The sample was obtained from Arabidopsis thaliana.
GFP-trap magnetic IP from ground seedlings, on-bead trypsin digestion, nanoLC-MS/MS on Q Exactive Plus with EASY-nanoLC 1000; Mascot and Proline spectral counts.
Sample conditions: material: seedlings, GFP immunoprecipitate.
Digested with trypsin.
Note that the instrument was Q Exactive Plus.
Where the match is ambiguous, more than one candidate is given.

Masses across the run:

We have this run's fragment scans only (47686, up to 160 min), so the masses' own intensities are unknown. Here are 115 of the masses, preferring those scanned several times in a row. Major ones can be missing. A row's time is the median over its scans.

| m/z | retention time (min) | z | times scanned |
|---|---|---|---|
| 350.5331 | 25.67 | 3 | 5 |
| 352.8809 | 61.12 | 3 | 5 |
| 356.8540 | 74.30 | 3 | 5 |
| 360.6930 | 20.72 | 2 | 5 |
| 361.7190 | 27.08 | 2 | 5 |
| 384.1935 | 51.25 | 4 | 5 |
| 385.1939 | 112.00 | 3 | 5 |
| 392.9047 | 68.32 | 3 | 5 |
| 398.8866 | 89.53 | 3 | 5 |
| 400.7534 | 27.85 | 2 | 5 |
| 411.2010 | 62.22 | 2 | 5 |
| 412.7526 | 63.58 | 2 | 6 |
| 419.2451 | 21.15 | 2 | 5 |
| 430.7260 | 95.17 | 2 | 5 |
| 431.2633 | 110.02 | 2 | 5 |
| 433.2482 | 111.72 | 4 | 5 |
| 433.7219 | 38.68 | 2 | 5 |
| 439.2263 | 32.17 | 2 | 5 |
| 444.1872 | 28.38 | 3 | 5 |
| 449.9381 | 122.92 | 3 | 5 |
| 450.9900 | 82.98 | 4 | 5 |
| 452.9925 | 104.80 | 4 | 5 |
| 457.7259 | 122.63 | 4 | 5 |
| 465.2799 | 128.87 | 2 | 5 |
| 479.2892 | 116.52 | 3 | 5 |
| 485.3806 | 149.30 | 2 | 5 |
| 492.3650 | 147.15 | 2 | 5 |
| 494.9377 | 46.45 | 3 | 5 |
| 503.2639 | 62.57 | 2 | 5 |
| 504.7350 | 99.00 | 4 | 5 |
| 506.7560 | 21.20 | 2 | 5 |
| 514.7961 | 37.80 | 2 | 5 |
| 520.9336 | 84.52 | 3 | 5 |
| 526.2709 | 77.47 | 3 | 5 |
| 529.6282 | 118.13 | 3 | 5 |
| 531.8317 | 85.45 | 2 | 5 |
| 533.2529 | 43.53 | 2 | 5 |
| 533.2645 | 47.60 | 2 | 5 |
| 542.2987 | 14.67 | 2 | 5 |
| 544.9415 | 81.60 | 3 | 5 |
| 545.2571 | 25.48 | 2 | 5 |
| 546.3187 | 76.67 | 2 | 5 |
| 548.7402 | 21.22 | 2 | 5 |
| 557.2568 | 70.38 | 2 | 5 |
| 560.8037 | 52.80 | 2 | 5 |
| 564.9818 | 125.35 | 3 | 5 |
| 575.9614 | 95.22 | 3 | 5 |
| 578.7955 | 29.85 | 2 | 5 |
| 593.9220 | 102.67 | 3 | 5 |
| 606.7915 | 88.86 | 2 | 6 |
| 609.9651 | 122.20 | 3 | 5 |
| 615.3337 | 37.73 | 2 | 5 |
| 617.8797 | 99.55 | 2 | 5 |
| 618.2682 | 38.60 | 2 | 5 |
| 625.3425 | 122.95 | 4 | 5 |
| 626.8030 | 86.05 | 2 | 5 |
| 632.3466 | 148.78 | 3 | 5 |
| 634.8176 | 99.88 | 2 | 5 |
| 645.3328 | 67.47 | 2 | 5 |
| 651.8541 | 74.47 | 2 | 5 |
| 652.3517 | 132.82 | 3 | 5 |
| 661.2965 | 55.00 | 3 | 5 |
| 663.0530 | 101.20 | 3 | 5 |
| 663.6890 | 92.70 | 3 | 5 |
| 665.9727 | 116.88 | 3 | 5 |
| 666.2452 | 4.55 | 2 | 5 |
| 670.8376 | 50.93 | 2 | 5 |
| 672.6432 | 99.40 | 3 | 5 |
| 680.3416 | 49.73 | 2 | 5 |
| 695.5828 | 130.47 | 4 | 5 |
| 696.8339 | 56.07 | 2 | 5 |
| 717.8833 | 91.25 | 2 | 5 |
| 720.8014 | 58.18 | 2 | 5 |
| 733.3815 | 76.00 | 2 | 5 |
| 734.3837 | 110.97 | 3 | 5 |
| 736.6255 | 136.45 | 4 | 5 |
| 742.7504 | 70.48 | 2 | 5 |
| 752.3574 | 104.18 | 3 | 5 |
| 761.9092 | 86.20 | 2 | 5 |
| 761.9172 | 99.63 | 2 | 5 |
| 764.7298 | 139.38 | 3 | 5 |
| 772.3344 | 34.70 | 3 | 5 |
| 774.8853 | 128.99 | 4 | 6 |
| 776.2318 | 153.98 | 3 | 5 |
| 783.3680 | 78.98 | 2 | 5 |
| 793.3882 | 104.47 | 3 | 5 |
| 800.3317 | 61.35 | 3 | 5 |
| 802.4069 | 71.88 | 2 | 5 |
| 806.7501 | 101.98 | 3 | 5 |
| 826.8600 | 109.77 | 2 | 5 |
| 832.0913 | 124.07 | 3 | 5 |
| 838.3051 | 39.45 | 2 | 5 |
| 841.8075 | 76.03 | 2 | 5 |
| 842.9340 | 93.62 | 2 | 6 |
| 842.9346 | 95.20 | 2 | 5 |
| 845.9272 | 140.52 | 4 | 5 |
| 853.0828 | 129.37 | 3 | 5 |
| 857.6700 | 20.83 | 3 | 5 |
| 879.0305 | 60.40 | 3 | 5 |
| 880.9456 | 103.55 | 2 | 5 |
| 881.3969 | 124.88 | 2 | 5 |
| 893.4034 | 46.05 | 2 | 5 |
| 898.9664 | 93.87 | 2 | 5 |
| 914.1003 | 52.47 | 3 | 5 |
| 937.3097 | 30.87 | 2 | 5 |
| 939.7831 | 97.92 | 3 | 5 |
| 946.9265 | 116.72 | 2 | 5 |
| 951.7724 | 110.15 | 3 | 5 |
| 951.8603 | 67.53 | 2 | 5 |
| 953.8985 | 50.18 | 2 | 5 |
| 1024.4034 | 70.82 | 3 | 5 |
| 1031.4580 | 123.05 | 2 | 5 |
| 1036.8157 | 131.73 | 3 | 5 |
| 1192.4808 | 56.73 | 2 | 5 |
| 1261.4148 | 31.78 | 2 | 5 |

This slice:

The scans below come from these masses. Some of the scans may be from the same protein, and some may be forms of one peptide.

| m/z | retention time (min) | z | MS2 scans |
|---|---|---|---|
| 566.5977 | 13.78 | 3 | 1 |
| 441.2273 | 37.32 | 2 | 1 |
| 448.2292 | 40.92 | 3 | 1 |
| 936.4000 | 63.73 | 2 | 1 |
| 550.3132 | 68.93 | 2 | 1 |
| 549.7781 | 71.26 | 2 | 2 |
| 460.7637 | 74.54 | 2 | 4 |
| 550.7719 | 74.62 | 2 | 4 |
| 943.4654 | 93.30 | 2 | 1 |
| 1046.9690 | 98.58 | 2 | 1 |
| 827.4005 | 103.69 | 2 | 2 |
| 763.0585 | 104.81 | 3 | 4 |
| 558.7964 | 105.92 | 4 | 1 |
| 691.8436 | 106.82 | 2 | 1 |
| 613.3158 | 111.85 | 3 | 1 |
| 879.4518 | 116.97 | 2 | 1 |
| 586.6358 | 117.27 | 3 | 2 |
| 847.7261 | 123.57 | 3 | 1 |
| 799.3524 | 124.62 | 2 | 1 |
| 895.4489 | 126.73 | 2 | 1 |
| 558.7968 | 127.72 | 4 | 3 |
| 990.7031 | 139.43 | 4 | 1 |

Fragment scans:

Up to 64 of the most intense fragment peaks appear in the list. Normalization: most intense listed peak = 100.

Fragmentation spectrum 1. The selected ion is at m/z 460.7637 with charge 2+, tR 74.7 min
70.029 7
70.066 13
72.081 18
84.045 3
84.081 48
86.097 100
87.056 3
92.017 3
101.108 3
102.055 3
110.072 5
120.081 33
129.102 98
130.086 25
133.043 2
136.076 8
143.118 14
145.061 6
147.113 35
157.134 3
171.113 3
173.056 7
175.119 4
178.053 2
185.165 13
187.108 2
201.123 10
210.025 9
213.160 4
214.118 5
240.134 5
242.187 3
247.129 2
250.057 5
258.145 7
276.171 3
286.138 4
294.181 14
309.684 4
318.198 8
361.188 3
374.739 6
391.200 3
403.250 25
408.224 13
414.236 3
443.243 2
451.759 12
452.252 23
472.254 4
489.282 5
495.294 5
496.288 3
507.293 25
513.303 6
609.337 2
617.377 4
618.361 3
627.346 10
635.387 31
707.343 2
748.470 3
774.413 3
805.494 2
ID: KGLVDGGFK (0.70); else KGLDVGGFK (0.20)
Source protein: Radical SAM superfamily protein (At2g39670, F4IVY6), if the peptide is right
Peak assignments, taking the likeliest candidate: 147.11 is y1; 294.18 is y2; 408.22 is y4; 513.30 is b5; 627.35 is b7; 774.41 is b8; 129.10 is y1-H2O; 130.09 is y1-NH3; 276.17 is y2-H2O; 391.20 is y4-NH3; 495.29 is b5-H2O; 609.34 is b7-H2O; 101.11 is a1; 451.76 is precursor-H2O²⁺; 452.25 is precursor-NH3²⁺; 143.12 is internal GL-CO; 145.06 is internal DG-CO; 171.11 is internal GL; 173.06 is internal DG; 185.17 is internal LV-CO; 213.16 is internal LV; 72.08 is Imm-V; 84.08 is Imm-K-NH3; 86.10 is Imm-L/I; 120.08 is Imm-F

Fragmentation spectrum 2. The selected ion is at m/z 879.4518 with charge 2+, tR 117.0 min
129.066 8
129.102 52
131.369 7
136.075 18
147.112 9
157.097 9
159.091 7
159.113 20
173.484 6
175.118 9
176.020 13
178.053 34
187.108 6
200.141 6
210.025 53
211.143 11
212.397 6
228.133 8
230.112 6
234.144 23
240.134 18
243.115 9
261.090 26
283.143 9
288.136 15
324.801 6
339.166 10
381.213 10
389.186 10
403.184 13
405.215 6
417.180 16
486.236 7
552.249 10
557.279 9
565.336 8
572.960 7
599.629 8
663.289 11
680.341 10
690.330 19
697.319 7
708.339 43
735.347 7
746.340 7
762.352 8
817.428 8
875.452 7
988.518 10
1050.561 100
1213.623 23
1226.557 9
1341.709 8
ID: GVMEKYPPYQAIFSK (0.99)
Source protein: V-type proton ATPase subunit d2 (VHA-d2, Q9LHA4) (or a close relative)
Peak assignments: 147.11 is y1; 234.14 is y2; 381.21 is y3; 565.34 is y5; 1050.56 is y9; 1213.62 is y10; 1341.71 is y11; 157.10 is b2; 288.14 is b3; 417.18 is b4; 708.34 is b6; 690.33 is b6-H2O; 680.34 is b12-H2O²⁺; 129.10 is a2; 389.19 is a4; 261.09 is internal ME; 486.24 is internal PPYQ; 552.25 is internal MEKY; 136.08 is Imm-Y

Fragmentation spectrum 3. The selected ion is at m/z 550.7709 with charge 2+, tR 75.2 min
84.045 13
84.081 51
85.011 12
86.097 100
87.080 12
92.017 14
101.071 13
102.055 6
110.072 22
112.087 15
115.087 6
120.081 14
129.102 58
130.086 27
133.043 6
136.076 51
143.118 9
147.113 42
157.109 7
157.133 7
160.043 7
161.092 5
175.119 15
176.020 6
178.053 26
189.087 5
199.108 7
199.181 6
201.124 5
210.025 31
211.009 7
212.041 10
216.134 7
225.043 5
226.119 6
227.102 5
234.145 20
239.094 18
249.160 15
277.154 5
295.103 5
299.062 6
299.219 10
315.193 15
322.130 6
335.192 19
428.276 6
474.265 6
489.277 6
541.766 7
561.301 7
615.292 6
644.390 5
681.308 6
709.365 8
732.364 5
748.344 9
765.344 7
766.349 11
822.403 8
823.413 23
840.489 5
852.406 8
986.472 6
ID: no reliable match

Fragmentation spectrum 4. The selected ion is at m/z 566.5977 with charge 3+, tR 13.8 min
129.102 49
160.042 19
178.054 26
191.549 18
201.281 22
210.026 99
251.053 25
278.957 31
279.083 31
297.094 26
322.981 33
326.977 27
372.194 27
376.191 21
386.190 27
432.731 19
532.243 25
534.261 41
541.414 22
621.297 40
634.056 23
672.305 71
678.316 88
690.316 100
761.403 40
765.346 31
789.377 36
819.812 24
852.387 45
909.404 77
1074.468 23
ID: RGSSGSGTVGSSGSGTGGSR (0.90)
Source protein: Calcium-dependent protein kinase 3 (CPK3, Q42479)
Peak assignments: 376.19 is y4; 534.26 is y6; 621.30 is y7; 678.32 is y8; 765.35 is y9; 852.39 is y10; 909.40 is y11; 532.24 is b6; 690.32 is b8; 789.38 is b9; 672.31 is b8-H2O; 386.19 is b9-H2O²⁺

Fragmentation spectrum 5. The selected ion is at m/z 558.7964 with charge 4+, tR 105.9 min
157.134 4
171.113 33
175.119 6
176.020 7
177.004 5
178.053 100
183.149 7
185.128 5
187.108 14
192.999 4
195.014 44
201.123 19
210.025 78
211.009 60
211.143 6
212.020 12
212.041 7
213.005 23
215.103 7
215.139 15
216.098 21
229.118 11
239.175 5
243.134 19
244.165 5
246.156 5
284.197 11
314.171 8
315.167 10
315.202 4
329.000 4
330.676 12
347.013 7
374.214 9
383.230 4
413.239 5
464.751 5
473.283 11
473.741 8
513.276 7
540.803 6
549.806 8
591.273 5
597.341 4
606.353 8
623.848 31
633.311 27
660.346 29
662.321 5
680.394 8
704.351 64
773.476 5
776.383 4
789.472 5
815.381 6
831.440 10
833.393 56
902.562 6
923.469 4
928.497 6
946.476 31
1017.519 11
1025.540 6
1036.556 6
ID: ITASVRQTRGLDASAAC[Carbamidomethyl]GQLR isolated at M+1 (0.85); else something else (0.15)
Source protein: Radical SAM superfamily protein (At2g39670, F4IVY6)
Peak assignments: 175.12 is y1; 473.28 is y4; 633.31 is y5; 704.35 is y6; 215.14 is b2

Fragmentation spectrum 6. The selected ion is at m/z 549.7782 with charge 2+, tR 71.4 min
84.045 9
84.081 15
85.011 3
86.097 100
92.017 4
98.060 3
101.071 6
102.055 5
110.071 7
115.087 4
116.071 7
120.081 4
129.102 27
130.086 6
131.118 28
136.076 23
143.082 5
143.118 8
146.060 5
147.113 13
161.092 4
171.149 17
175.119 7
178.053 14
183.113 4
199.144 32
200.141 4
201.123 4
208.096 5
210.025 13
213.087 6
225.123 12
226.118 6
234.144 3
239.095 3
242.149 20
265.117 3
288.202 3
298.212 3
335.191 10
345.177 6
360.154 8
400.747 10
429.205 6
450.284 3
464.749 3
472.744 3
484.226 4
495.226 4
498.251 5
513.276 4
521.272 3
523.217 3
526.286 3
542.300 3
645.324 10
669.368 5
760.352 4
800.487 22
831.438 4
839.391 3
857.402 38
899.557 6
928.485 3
ID: IQPDFYTSK (0.99)
Source protein: Phosphoglycolate phosphatase 1B, chloroplastic (PGLP1B, P0DKC4)
Peak assignments: 147.11 is y1; 234.14 is y2; 335.19 is y3; 498.25 is y4; 645.32 is y5; 760.35 is y6; 857.40 is y7; 429.21 is y7²⁺; 242.15 is b2; 129.10 is y1-H2O; 130.09 is y1-NH3; 839.39 is y7-H2O; 484.23 is y8-H2O²⁺; 225.12 is b2-NH3; 213.09 is internal PD; 226.12 is internal QP; 265.12 is internal YT; 360.15 is internal PDF; 523.22 is internal PDFY; 84.05 is Imm-Q-NH3; 84.08 is Imm-K-NH3; 86.10 is Imm-L/I; 101.07 is Imm-Q; 120.08 is Imm-F; 136.08 is Imm-Y

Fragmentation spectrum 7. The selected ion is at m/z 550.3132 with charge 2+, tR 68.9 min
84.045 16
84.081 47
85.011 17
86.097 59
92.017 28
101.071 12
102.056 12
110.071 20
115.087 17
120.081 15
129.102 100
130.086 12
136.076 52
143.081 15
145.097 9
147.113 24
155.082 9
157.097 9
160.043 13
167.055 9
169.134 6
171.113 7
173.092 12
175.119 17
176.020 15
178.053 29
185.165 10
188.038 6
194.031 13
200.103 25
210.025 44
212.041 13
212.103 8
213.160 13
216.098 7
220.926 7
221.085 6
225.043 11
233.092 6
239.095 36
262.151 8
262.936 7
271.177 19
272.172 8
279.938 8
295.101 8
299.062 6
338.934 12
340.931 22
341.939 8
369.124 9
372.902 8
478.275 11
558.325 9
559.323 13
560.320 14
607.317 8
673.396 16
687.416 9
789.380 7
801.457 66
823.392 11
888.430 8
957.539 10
ID: AAGVGALQAVSR (0.99)
Source protein: Outer envelope pore protein 16-2, chloroplastic (OEP162, Q0WMZ5)
Peak assignments: 175.12 is y1; 262.15 is y2; 560.32 is y5; 673.40 is y6; 801.46 is y8; 957.54 is y10; 143.08 is b2; 200.10 is b3; 115.09 is a2; 84.05 is Imm-Q-NH3; 86.10 is Imm-L/I; 101.07 is Imm-Q

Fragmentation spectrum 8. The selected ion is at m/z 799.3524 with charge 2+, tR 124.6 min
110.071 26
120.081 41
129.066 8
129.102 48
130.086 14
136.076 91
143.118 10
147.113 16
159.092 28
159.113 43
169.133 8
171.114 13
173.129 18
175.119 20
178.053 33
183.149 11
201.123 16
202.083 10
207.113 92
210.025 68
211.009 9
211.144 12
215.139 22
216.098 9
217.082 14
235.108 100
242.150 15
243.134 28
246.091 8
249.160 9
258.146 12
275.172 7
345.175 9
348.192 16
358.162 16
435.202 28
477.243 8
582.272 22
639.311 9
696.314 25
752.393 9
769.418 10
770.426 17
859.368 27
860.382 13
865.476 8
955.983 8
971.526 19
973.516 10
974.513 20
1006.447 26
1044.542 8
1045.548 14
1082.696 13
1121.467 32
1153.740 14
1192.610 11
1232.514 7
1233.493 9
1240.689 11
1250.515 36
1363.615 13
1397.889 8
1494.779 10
ID: AYLEDFYNFC[Carbamidomethyl]QK (0.99)
Source protein: V-type proton ATPase subunit d2 (VHA-d2, Q9LHA4)
Peak assignments: 147.11 is y1; 275.17 is y2; 435.20 is y3; 582.27 is y4; 696.31 is y5; 859.37 is y6; 1006.45 is y7; 1121.47 is y8; 1250.52 is y9; 235.11 is b2; 348.19 is b3; 129.10 is y1-H2O; 130.09 is y1-NH3; 258.15 is y2-NH3; 1232.51 is y9-H2O; 1233.49 is y9-NH3; 207.11 is a2; 215.14 is internal LE-CO; 243.13 is internal LE; 358.16 is internal LED; 120.08 is Imm-F; 136.08 is Imm-Y

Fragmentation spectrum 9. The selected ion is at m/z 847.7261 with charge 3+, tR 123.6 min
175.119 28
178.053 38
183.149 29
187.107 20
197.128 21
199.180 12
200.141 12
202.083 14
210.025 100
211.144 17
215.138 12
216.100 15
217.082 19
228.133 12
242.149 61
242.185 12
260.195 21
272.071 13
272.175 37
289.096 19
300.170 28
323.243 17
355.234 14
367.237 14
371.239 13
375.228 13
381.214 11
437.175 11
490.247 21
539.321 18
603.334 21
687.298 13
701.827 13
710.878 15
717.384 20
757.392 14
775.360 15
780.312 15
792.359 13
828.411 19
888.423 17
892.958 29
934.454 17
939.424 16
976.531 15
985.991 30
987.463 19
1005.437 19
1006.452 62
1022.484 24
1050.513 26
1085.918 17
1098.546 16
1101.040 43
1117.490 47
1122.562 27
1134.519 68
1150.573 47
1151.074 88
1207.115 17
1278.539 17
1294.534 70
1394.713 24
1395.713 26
ID: AGLLTTADYNNLC[Carbamidomethyl]QC[Carbamidomethyl]ENLDDIK (0.90)
Source protein: V-type proton ATPase subunit d2 (VHA-d2, Q9LHA4) (or a close relative)
Peak assignments: 260.20 is y2; 375.23 is y3; 490.25 is y4; 603.33 is y5; 717.38 is y6; 1006.45 is y8; 1134.52 is y9; 1294.53 is y10; 242.15 is b3; 355.23 is b4; 242.19 is y2-H2O; 828.41 is y7-H2O; 1117.49 is y9-NH3; 539.32 is b6-H2O

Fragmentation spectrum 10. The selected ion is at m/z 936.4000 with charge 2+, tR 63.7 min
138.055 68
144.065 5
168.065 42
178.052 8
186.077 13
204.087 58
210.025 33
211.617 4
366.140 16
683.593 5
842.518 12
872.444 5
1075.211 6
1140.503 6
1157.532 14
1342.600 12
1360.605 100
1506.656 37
ID: unassigned

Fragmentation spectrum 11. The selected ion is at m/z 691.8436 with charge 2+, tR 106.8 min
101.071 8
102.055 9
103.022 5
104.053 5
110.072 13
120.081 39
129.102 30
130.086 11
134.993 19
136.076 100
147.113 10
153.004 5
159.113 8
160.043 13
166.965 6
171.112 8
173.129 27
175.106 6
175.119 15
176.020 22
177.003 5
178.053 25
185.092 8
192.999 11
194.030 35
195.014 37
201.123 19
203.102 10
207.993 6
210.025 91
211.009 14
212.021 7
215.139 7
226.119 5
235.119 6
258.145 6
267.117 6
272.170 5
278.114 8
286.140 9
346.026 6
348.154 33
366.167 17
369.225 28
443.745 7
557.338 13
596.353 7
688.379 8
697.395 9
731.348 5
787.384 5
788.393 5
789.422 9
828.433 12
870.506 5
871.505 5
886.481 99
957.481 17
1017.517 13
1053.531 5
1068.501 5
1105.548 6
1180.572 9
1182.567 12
ID: TTYMPTMPALTR (0.99)
Source protein: Uncharacterized protein At2g25800 (At2g25800, O82317)
Peak assignments: 175.12 is y1; 557.34 is y5; 688.38 is y6; 789.42 is y7; 886.48 is y8; 443.75 is y8²⁺; 1017.52 is y9; 1180.57 is y10; 203.10 is b2; 366.17 is b3; 185.09 is b2-H2O; 348.15 is b3-H2O; 175.11 is a2; 104.05 is Imm-M; 136.08 is Imm-Y
Probably co-isolated: GGYFEMTNLPPR/2 at m/z 691.34, with 272.17 is y2; 278.11 is b3; 369.23 is y3; 596.35 is y5; 697.40 is y6; 828.43 is y7; 957.48 is y8

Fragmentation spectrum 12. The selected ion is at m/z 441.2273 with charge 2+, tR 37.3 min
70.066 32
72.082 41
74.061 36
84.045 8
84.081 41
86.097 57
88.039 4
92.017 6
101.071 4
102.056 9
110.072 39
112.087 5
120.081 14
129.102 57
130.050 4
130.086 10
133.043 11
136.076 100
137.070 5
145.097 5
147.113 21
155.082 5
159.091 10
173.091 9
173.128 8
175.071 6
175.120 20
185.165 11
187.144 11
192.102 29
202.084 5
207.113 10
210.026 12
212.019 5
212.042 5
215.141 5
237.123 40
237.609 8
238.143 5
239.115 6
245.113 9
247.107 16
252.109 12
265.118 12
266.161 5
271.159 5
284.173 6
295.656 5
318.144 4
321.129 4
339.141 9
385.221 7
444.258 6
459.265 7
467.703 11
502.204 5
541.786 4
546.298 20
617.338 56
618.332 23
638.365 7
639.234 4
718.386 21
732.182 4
ID: YTASGLNR (0.99)
Source protein: Proline-rich cell wall protein-like (At5g53330, Q8LG11)
Peak assignments: 175.12 is y1; 459.27 is y4; 546.30 is y5; 617.34 is y6; 718.39 is y7; 265.12 is b2; 385.22 is y3-NH3; 247.11 is b2-H2O; 318.14 is b3-H2O; 237.12 is a2; 74.06 is Imm-T; 86.10 is Imm-L/I; 112.09 is Imm-R-NH3; 136.08 is Imm-Y

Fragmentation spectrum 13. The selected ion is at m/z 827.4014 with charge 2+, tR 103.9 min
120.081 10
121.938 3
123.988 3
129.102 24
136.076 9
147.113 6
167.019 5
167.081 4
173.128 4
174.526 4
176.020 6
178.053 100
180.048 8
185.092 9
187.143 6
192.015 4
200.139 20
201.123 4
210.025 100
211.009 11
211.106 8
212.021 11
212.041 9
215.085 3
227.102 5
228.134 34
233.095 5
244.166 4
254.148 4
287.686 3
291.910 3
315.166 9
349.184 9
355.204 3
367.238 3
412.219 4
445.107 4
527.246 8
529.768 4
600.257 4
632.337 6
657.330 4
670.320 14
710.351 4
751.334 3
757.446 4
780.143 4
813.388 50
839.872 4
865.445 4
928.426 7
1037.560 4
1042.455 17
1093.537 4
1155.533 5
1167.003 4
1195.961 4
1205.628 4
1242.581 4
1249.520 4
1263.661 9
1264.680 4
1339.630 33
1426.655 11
ID: NLSPSLNDPYGFSSR (0.90)
Source protein: Uncharacterized protein At5g60170 (At5g60170, Q0WQI8)
Peak assignments: 349.18 is y3; 813.39 is y7; 928.43 is y8; 1042.46 is y9; 1155.53 is y10; 1242.58 is y11; 1339.63 is y12; 670.32 is y12²⁺; 1426.66 is y13; 228.13 is b2; 315.17 is b3; 412.22 is b4; 211.11 is b2-NH3; 200.14 is a2; 527.25 is internal PSLND; 120.08 is Imm-F; 136.08 is Imm-Y

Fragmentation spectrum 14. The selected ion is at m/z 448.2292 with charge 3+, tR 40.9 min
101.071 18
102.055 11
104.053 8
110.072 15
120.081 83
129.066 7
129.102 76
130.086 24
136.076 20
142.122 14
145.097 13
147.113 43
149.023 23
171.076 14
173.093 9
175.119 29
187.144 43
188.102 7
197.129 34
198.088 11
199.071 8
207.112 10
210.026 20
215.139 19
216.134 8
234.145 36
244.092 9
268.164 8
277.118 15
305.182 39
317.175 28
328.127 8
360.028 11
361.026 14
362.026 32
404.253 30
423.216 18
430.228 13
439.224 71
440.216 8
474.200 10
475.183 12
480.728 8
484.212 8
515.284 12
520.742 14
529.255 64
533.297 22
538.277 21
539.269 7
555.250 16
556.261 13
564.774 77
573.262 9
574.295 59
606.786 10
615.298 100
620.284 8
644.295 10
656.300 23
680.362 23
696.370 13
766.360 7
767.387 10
ID: ITAPDRDPTSNR (0.99)
Source protein: Uncharacterized protein At5g60170 (At5g60170, Q0WQI8)
Peak assignments: 175.12 is y1; 574.30 is y5; 423.22 is y7²⁺; 480.73 is y8²⁺; 529.26 is y9²⁺; 564.77 is y10²⁺; 615.30 is y11²⁺; 215.14 is b2; 520.74 is y9-NH3²⁺; 556.26 is y10-NH3²⁺; 606.79 is y11-NH3²⁺; 197.13 is b2-H2O; 268.16 is b3-H2O; 187.14 is a2; 484.21 is internal PDRD

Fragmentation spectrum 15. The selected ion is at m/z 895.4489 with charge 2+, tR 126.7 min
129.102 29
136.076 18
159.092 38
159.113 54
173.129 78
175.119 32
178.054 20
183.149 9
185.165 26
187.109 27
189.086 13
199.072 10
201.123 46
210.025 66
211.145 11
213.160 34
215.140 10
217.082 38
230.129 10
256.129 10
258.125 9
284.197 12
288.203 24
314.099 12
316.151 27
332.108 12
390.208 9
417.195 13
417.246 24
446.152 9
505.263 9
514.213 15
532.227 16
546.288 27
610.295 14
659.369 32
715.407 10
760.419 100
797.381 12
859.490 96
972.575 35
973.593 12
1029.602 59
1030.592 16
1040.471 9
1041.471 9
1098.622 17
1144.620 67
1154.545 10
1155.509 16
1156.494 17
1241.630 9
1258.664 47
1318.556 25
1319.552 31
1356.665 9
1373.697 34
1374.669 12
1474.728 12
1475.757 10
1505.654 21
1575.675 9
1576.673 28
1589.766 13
ID: SLDTDNN[Deamidated]GIVTLEELR (0.98)
Source protein: Calcium-dependent protein kinase 3 (CPK3, Q42479)
Peak assignments: 175.12 is y1; 288.20 is y2; 417.25 is y3; 546.29 is y4; 659.37 is y5; 760.42 is y6; 859.49 is y7; 972.58 is y8; 1029.60 is y9; 1144.62 is y10; 1258.66 is y11; 1373.70 is y12; 1474.73 is y13; 1589.77 is y14; 201.12 is b2; 316.15 is b3; 417.20 is b4; 532.23 is b5; 1241.63 is y11-NH3; 1356.67 is y12-NH3; 514.21 is b5-H2O; 173.13 is a2; 185.17 is internal IV-CO; 189.09 is internal DT-CO; 199.07 is internal DT-H2O; 213.16 is internal IV; 215.14 is internal TL; 217.08 is internal DT; 314.10 is internal DTD-H2O; 332.11 is internal DTD; 446.15 is internal DTDN

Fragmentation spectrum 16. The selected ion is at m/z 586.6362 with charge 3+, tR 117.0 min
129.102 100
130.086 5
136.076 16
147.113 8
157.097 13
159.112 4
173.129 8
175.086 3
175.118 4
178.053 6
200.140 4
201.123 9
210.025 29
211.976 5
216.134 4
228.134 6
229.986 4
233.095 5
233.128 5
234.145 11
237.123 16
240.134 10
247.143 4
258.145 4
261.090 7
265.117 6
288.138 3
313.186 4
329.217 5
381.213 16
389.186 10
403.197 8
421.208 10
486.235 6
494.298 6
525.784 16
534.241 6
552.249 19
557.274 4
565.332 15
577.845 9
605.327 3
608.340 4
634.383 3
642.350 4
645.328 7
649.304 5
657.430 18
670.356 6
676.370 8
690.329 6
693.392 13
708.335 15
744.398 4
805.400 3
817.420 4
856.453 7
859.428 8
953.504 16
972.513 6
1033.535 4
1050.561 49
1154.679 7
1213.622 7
Same neutral mass as scan 2, in a different charge state and at about the same time. Recurring here: that scan's b3, b6, y1, y2, y3, y5, y9 and y10.
ID: GVMEKYPPYQAIFSK (0.99)
Source protein: V-type proton ATPase subunit d2 (VHA-d2, Q9LHA4) (or a close relative)
Peak assignments: 147.11 is y1; 234.15 is y2; 381.21 is y3; 494.30 is y4; 565.33 is y5; 693.39 is y6; 856.45 is y7; 953.50 is y8; 1050.56 is y9; 525.78 is y9²⁺; 1213.62 is y10; 157.10 is b2; 288.14 is b3; 708.34 is b6; 403.20 is b7²⁺; 130.09 is y1-NH3; 216.13 is y2-H2O; 676.37 is y6-NH3; 1033.54 is y9-NH3; 690.33 is b6-H2O; 129.10 is a2; 233.10 is internal ME-CO; 240.13 is internal EK-H2O; 258.15 is internal EK; 261.09 is internal ME; 313.19 is internal QAI; 389.19 is internal MEK; 421.21 is internal EKY; 486.24 is internal PPYQ; 552.25 is internal MEKY; 557.27 is internal PPYQA; 670.36 is internal PPYQAI; 136.08 is Imm-Y

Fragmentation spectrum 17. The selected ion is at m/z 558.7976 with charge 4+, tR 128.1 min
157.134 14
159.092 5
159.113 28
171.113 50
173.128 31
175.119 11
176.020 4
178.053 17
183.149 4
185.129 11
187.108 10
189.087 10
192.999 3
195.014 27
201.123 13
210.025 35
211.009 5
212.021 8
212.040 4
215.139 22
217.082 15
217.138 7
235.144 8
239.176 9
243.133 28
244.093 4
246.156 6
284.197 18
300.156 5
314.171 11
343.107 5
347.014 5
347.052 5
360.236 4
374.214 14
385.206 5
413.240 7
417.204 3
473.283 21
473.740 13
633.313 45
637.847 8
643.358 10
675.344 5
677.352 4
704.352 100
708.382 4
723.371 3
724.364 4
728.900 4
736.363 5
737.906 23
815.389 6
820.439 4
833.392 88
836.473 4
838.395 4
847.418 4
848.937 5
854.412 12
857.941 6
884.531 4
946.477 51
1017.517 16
ID: ITASVRQTRGLDASAAC[Carbamidomethyl]GQLR isolated at M+1 (0.90)
Source protein: Radical SAM superfamily protein (At2g39670, F4IVY6)
Peak assignments: 175.12 is y1; 473.28 is y4; 633.31 is y5; 704.35 is y6; 215.14 is b2; 728.90 is b14²⁺; 300.16 is internal LDA

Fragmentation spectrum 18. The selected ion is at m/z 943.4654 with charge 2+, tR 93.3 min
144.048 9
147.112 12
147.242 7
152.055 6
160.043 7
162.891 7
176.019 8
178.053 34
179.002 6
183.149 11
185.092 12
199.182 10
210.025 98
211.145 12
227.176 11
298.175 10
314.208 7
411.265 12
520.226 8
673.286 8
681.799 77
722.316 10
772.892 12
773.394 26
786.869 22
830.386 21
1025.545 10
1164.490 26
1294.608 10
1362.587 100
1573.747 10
ID: ILSPLPTGQEQAMC[Carbamidomethyl]QGR (0.90)
Source protein: Late embryogenesis abundant (LEA) protein-like protein (At5g60530, A0A654GCX5)
Peak assignments: 520.23 is y4; 722.32 is y6; 1164.49 is y10; 1362.59 is y12; 681.80 is y12²⁺; 786.87 is y14²⁺; 830.39 is y15²⁺; 227.18 is b2; 314.21 is b3; 411.27 is b4; 673.29 is y12-NH3²⁺; 199.18 is a2; 183.15 is internal PL-CO; 185.09 is internal SP; 211.15 is internal PL; 298.18 is internal LSP

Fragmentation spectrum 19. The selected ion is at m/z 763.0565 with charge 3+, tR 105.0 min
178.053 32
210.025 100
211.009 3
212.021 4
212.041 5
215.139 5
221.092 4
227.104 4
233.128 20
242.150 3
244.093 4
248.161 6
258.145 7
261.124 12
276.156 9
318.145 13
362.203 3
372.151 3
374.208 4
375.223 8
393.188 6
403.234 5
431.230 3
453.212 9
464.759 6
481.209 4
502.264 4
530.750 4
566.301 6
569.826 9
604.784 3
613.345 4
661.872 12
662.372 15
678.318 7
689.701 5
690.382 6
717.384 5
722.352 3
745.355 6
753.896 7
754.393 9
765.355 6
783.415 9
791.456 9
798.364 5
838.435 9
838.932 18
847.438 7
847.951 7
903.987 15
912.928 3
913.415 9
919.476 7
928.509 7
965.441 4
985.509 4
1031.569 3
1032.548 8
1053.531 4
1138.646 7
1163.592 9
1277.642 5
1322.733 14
ID: YGPYLQNEPSPLHTTTIVEK (0.99)
Source protein: V-type proton ATPase subunit d2 (VHA-d2, Q9LHA4)
Peak assignments: 276.16 is y2; 375.22 is y3; 791.46 is y7; 928.51 is y8; 464.76 is y8²⁺; 1138.65 is y10; 569.83 is y10²⁺; 613.35 is y11²⁺; 1322.73 is y12; 661.87 is y12²⁺; 783.42 is y14²⁺; 847.44 is y15²⁺; 903.99 is y16²⁺; 985.51 is y17²⁺; 689.70 is y18³⁺; 221.09 is b2; 318.15 is b3; 481.21 is b4; 722.35 is b6; 965.44 is b8; 258.15 is y2-H2O; 717.38 is y13-H2O²⁺; 838.44 is y15-H2O²⁺; 838.93 is y15-NH3²⁺; 453.21 is a4; 372.15 is internal QNE; 374.21 is internal PYL; 431.23 is internal GPYL; 502.26 is internal PYLQ; 745.36 is internal PYLQNE; 662.37 is y12²⁺ M+1

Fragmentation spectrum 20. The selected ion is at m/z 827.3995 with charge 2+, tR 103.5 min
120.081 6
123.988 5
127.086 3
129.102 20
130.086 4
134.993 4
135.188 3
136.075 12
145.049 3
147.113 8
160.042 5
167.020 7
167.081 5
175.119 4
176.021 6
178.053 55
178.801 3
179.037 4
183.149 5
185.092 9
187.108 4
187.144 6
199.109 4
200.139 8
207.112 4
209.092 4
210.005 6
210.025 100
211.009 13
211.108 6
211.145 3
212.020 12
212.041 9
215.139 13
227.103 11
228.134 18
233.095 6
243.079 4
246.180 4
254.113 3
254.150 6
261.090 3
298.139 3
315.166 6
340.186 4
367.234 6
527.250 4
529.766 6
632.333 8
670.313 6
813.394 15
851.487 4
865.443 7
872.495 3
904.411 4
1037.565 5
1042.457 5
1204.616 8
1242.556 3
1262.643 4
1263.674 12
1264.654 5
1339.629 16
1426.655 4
The same precursor as scan 13 and at about the same time. The peaks in common include scan 13's b2, b3, y7, y9, y11, y12, y12²⁺ and y13.
ID: NLSPSLNDPYGFSSR (0.90)
Source protein: Uncharacterized protein At5g60170 (At5g60170, Q0WQI8)
Peak assignments: 175.12 is y1; 813.39 is y7; 1042.46 is y9; 1242.56 is y11; 1339.63 is y12; 670.31 is y12²⁺; 1426.66 is y13; 228.13 is b2; 315.17 is b3; 211.11 is b2-NH3; 298.14 is b3-NH3; 200.14 is a2; 120.08 is Imm-F; 136.08 is Imm-Y

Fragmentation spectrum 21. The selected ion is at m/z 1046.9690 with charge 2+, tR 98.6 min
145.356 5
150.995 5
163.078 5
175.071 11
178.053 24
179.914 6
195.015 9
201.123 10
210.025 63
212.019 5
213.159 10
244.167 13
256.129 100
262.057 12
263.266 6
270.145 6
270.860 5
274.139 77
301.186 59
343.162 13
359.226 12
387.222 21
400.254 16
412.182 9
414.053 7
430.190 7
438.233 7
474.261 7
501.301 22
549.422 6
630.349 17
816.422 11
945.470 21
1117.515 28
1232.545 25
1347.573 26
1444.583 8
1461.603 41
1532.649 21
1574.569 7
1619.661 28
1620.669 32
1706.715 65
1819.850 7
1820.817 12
ID: SSVISSANDDGDEWETVGPK (0.99)
Source protein: Ubiquitin carboxyl-terminal hydrolase 24 (UBP24, Q9FPS3)
Peak assignments: 244.17 is y2; 301.19 is y3; 400.25 is y4; 501.30 is y5; 630.35 is y6; 816.42 is y7; 945.47 is y8; 1117.52 is y10; 1232.55 is y11; 1347.57 is y12; 1461.60 is y13; 1532.65 is y14; 1619.66 is y15; 1706.72 is y16; 175.07 is b2; 274.14 is b3; 387.22 is b4; 474.26 is b5; 1444.58 is y13-NH3; 256.13 is b3-H2O; 359.23 is a4; 201.12 is internal IS; 213.16 is internal VI; 1620.67 is y15 M+1

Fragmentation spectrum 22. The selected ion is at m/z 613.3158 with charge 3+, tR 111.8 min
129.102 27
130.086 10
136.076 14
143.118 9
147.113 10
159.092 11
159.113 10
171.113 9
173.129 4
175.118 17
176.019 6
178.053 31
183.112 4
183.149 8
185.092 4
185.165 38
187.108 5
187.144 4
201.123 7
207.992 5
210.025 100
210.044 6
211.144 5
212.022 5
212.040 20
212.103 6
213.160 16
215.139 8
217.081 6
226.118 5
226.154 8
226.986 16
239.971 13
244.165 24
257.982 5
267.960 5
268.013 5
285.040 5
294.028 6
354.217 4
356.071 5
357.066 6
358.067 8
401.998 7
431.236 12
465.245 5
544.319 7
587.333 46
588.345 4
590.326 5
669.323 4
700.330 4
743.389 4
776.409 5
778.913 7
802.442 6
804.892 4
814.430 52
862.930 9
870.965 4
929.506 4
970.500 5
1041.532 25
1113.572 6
ID: LGTTQSHHSLWFAQPK (0.90)
Source protein: Small ribosomal subunit protein uS3c (rps3, P56798)
Peak assignments: 147.11 is y1; 244.17 is y2; 590.33 is y5; 776.41 is y6; 1113.57 is y9; 862.93 is y15²⁺; 171.11 is b2; 129.10 is y1-H2O; 130.09 is y1-NH3; 226.15 is y2-H2O; 143.12 is a2; 159.09 is Imm-W

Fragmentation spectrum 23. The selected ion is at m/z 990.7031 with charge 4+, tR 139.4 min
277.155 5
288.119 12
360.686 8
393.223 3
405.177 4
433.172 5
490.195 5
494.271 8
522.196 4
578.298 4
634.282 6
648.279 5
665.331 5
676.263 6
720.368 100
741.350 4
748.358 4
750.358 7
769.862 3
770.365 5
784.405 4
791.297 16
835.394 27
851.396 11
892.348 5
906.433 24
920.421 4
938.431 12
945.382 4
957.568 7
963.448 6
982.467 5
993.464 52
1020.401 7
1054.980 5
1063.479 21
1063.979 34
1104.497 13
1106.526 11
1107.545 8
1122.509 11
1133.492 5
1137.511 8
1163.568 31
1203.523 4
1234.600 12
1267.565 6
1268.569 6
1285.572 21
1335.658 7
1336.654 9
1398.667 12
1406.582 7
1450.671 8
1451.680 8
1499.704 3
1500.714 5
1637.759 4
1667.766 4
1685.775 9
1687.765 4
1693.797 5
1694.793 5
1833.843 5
ID: unidentified

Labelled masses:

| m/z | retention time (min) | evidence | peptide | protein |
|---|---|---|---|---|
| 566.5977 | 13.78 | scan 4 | RGSSGSGTVGSSGSGTGGSR | CPK3 |
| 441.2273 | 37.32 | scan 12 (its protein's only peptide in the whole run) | YTASGLNR | Proline-rich cell wall protein-like (Q8LG11) (rests on one peptide) |
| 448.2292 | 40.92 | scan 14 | ITAPDRDPTSNR | Uncharacterized protein At5g60170 (Q0WQI8) |
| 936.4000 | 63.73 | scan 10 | unassigned | - |
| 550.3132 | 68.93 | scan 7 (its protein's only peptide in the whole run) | AAGVGALQAVSR | OEP162 (rests on one peptide) |
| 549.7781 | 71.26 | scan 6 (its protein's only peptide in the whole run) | IQPDFYTSK | PGLP1B (rests on one peptide) |
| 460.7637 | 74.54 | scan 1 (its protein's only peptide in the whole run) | KGLVDGGFK (uncertain) | Radical SAM superfamily protein (F4IVY6), if the peptide is right (rests on one peptide) |
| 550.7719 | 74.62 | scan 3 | unassigned | - |
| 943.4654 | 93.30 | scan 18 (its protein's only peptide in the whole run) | ILSPLPTGQEQAMC[Carbamidomethyl]QGR | Late embryogenesis abundant (LEA) protein-like protein (A0A654GCX5) (rests on one peptide) |
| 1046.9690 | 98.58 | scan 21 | SSVISSANDDGDEWETVGPK | UBP24 |
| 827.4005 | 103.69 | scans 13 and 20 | NLSPSLNDPYGFSSR | Uncharacterized protein At5g60170 (Q0WQI8) |
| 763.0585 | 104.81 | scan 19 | YGPYLQNEPSPLHTTTIVEK | VHA-d2 |
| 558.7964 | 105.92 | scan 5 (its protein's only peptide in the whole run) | ITASVRQTRGLDASAAC[Carbamidomethyl]GQLR isolated at M+1 | Radical SAM superfamily protein (F4IVY6) (rests on one peptide) |
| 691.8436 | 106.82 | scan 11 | TTYMPTMPALTR | Uncharacterized protein At2g25800 (O82317) |
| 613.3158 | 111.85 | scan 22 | LGTTQSHHSLWFAQPK | rps3 |
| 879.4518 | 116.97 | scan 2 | GVMEKYPPYQAIFSK | VHA-d2 (or a close relative) |
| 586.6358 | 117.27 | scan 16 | GVMEKYPPYQAIFSK | VHA-d2 (or a close relative) |
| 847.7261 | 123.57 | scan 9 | AGLLTTADYNNLC[Carbamidomethyl]QC[Carbamidomethyl]ENLDDIK | VHA-d2 (or a close relative) |
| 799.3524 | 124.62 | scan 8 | AYLEDFYNFC[Carbamidomethyl]QK | VHA-d2 |
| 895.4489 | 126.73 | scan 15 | SLDTDNN[Deamidated]GIVTLEELR | CPK3 |
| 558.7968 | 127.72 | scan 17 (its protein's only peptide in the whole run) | ITASVRQTRGLDASAAC[Carbamidomethyl]GQLR isolated at M+1 | Radical SAM superfamily protein (F4IVY6) (rests on one peptide) |
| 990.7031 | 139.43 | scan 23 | unassigned | - |

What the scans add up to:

- Scans 2, 8, 9, 16 and 19: 4 peptides of V-type proton ATPase subunit d2 (VHA-d2, Q9LHA4). These scans cover residues 25-46, 54-73, 188-199 and 266-280 of its 351 residues. 2 of the peptides could also come from a close relative.
- Scans 4 and 15: 2 peptides of Calcium-dependent protein kinase 3 (CPK3, Q42479). These scans cover residues 36-55 and 390-405 of its 529 residues.
- Scans 13, 14 and 20: 2 peptides of Uncharacterized protein At5g60170 (At5g60170, Q0WQI8). These scans cover residues 432-443 and 924-938 of its 1025 residues.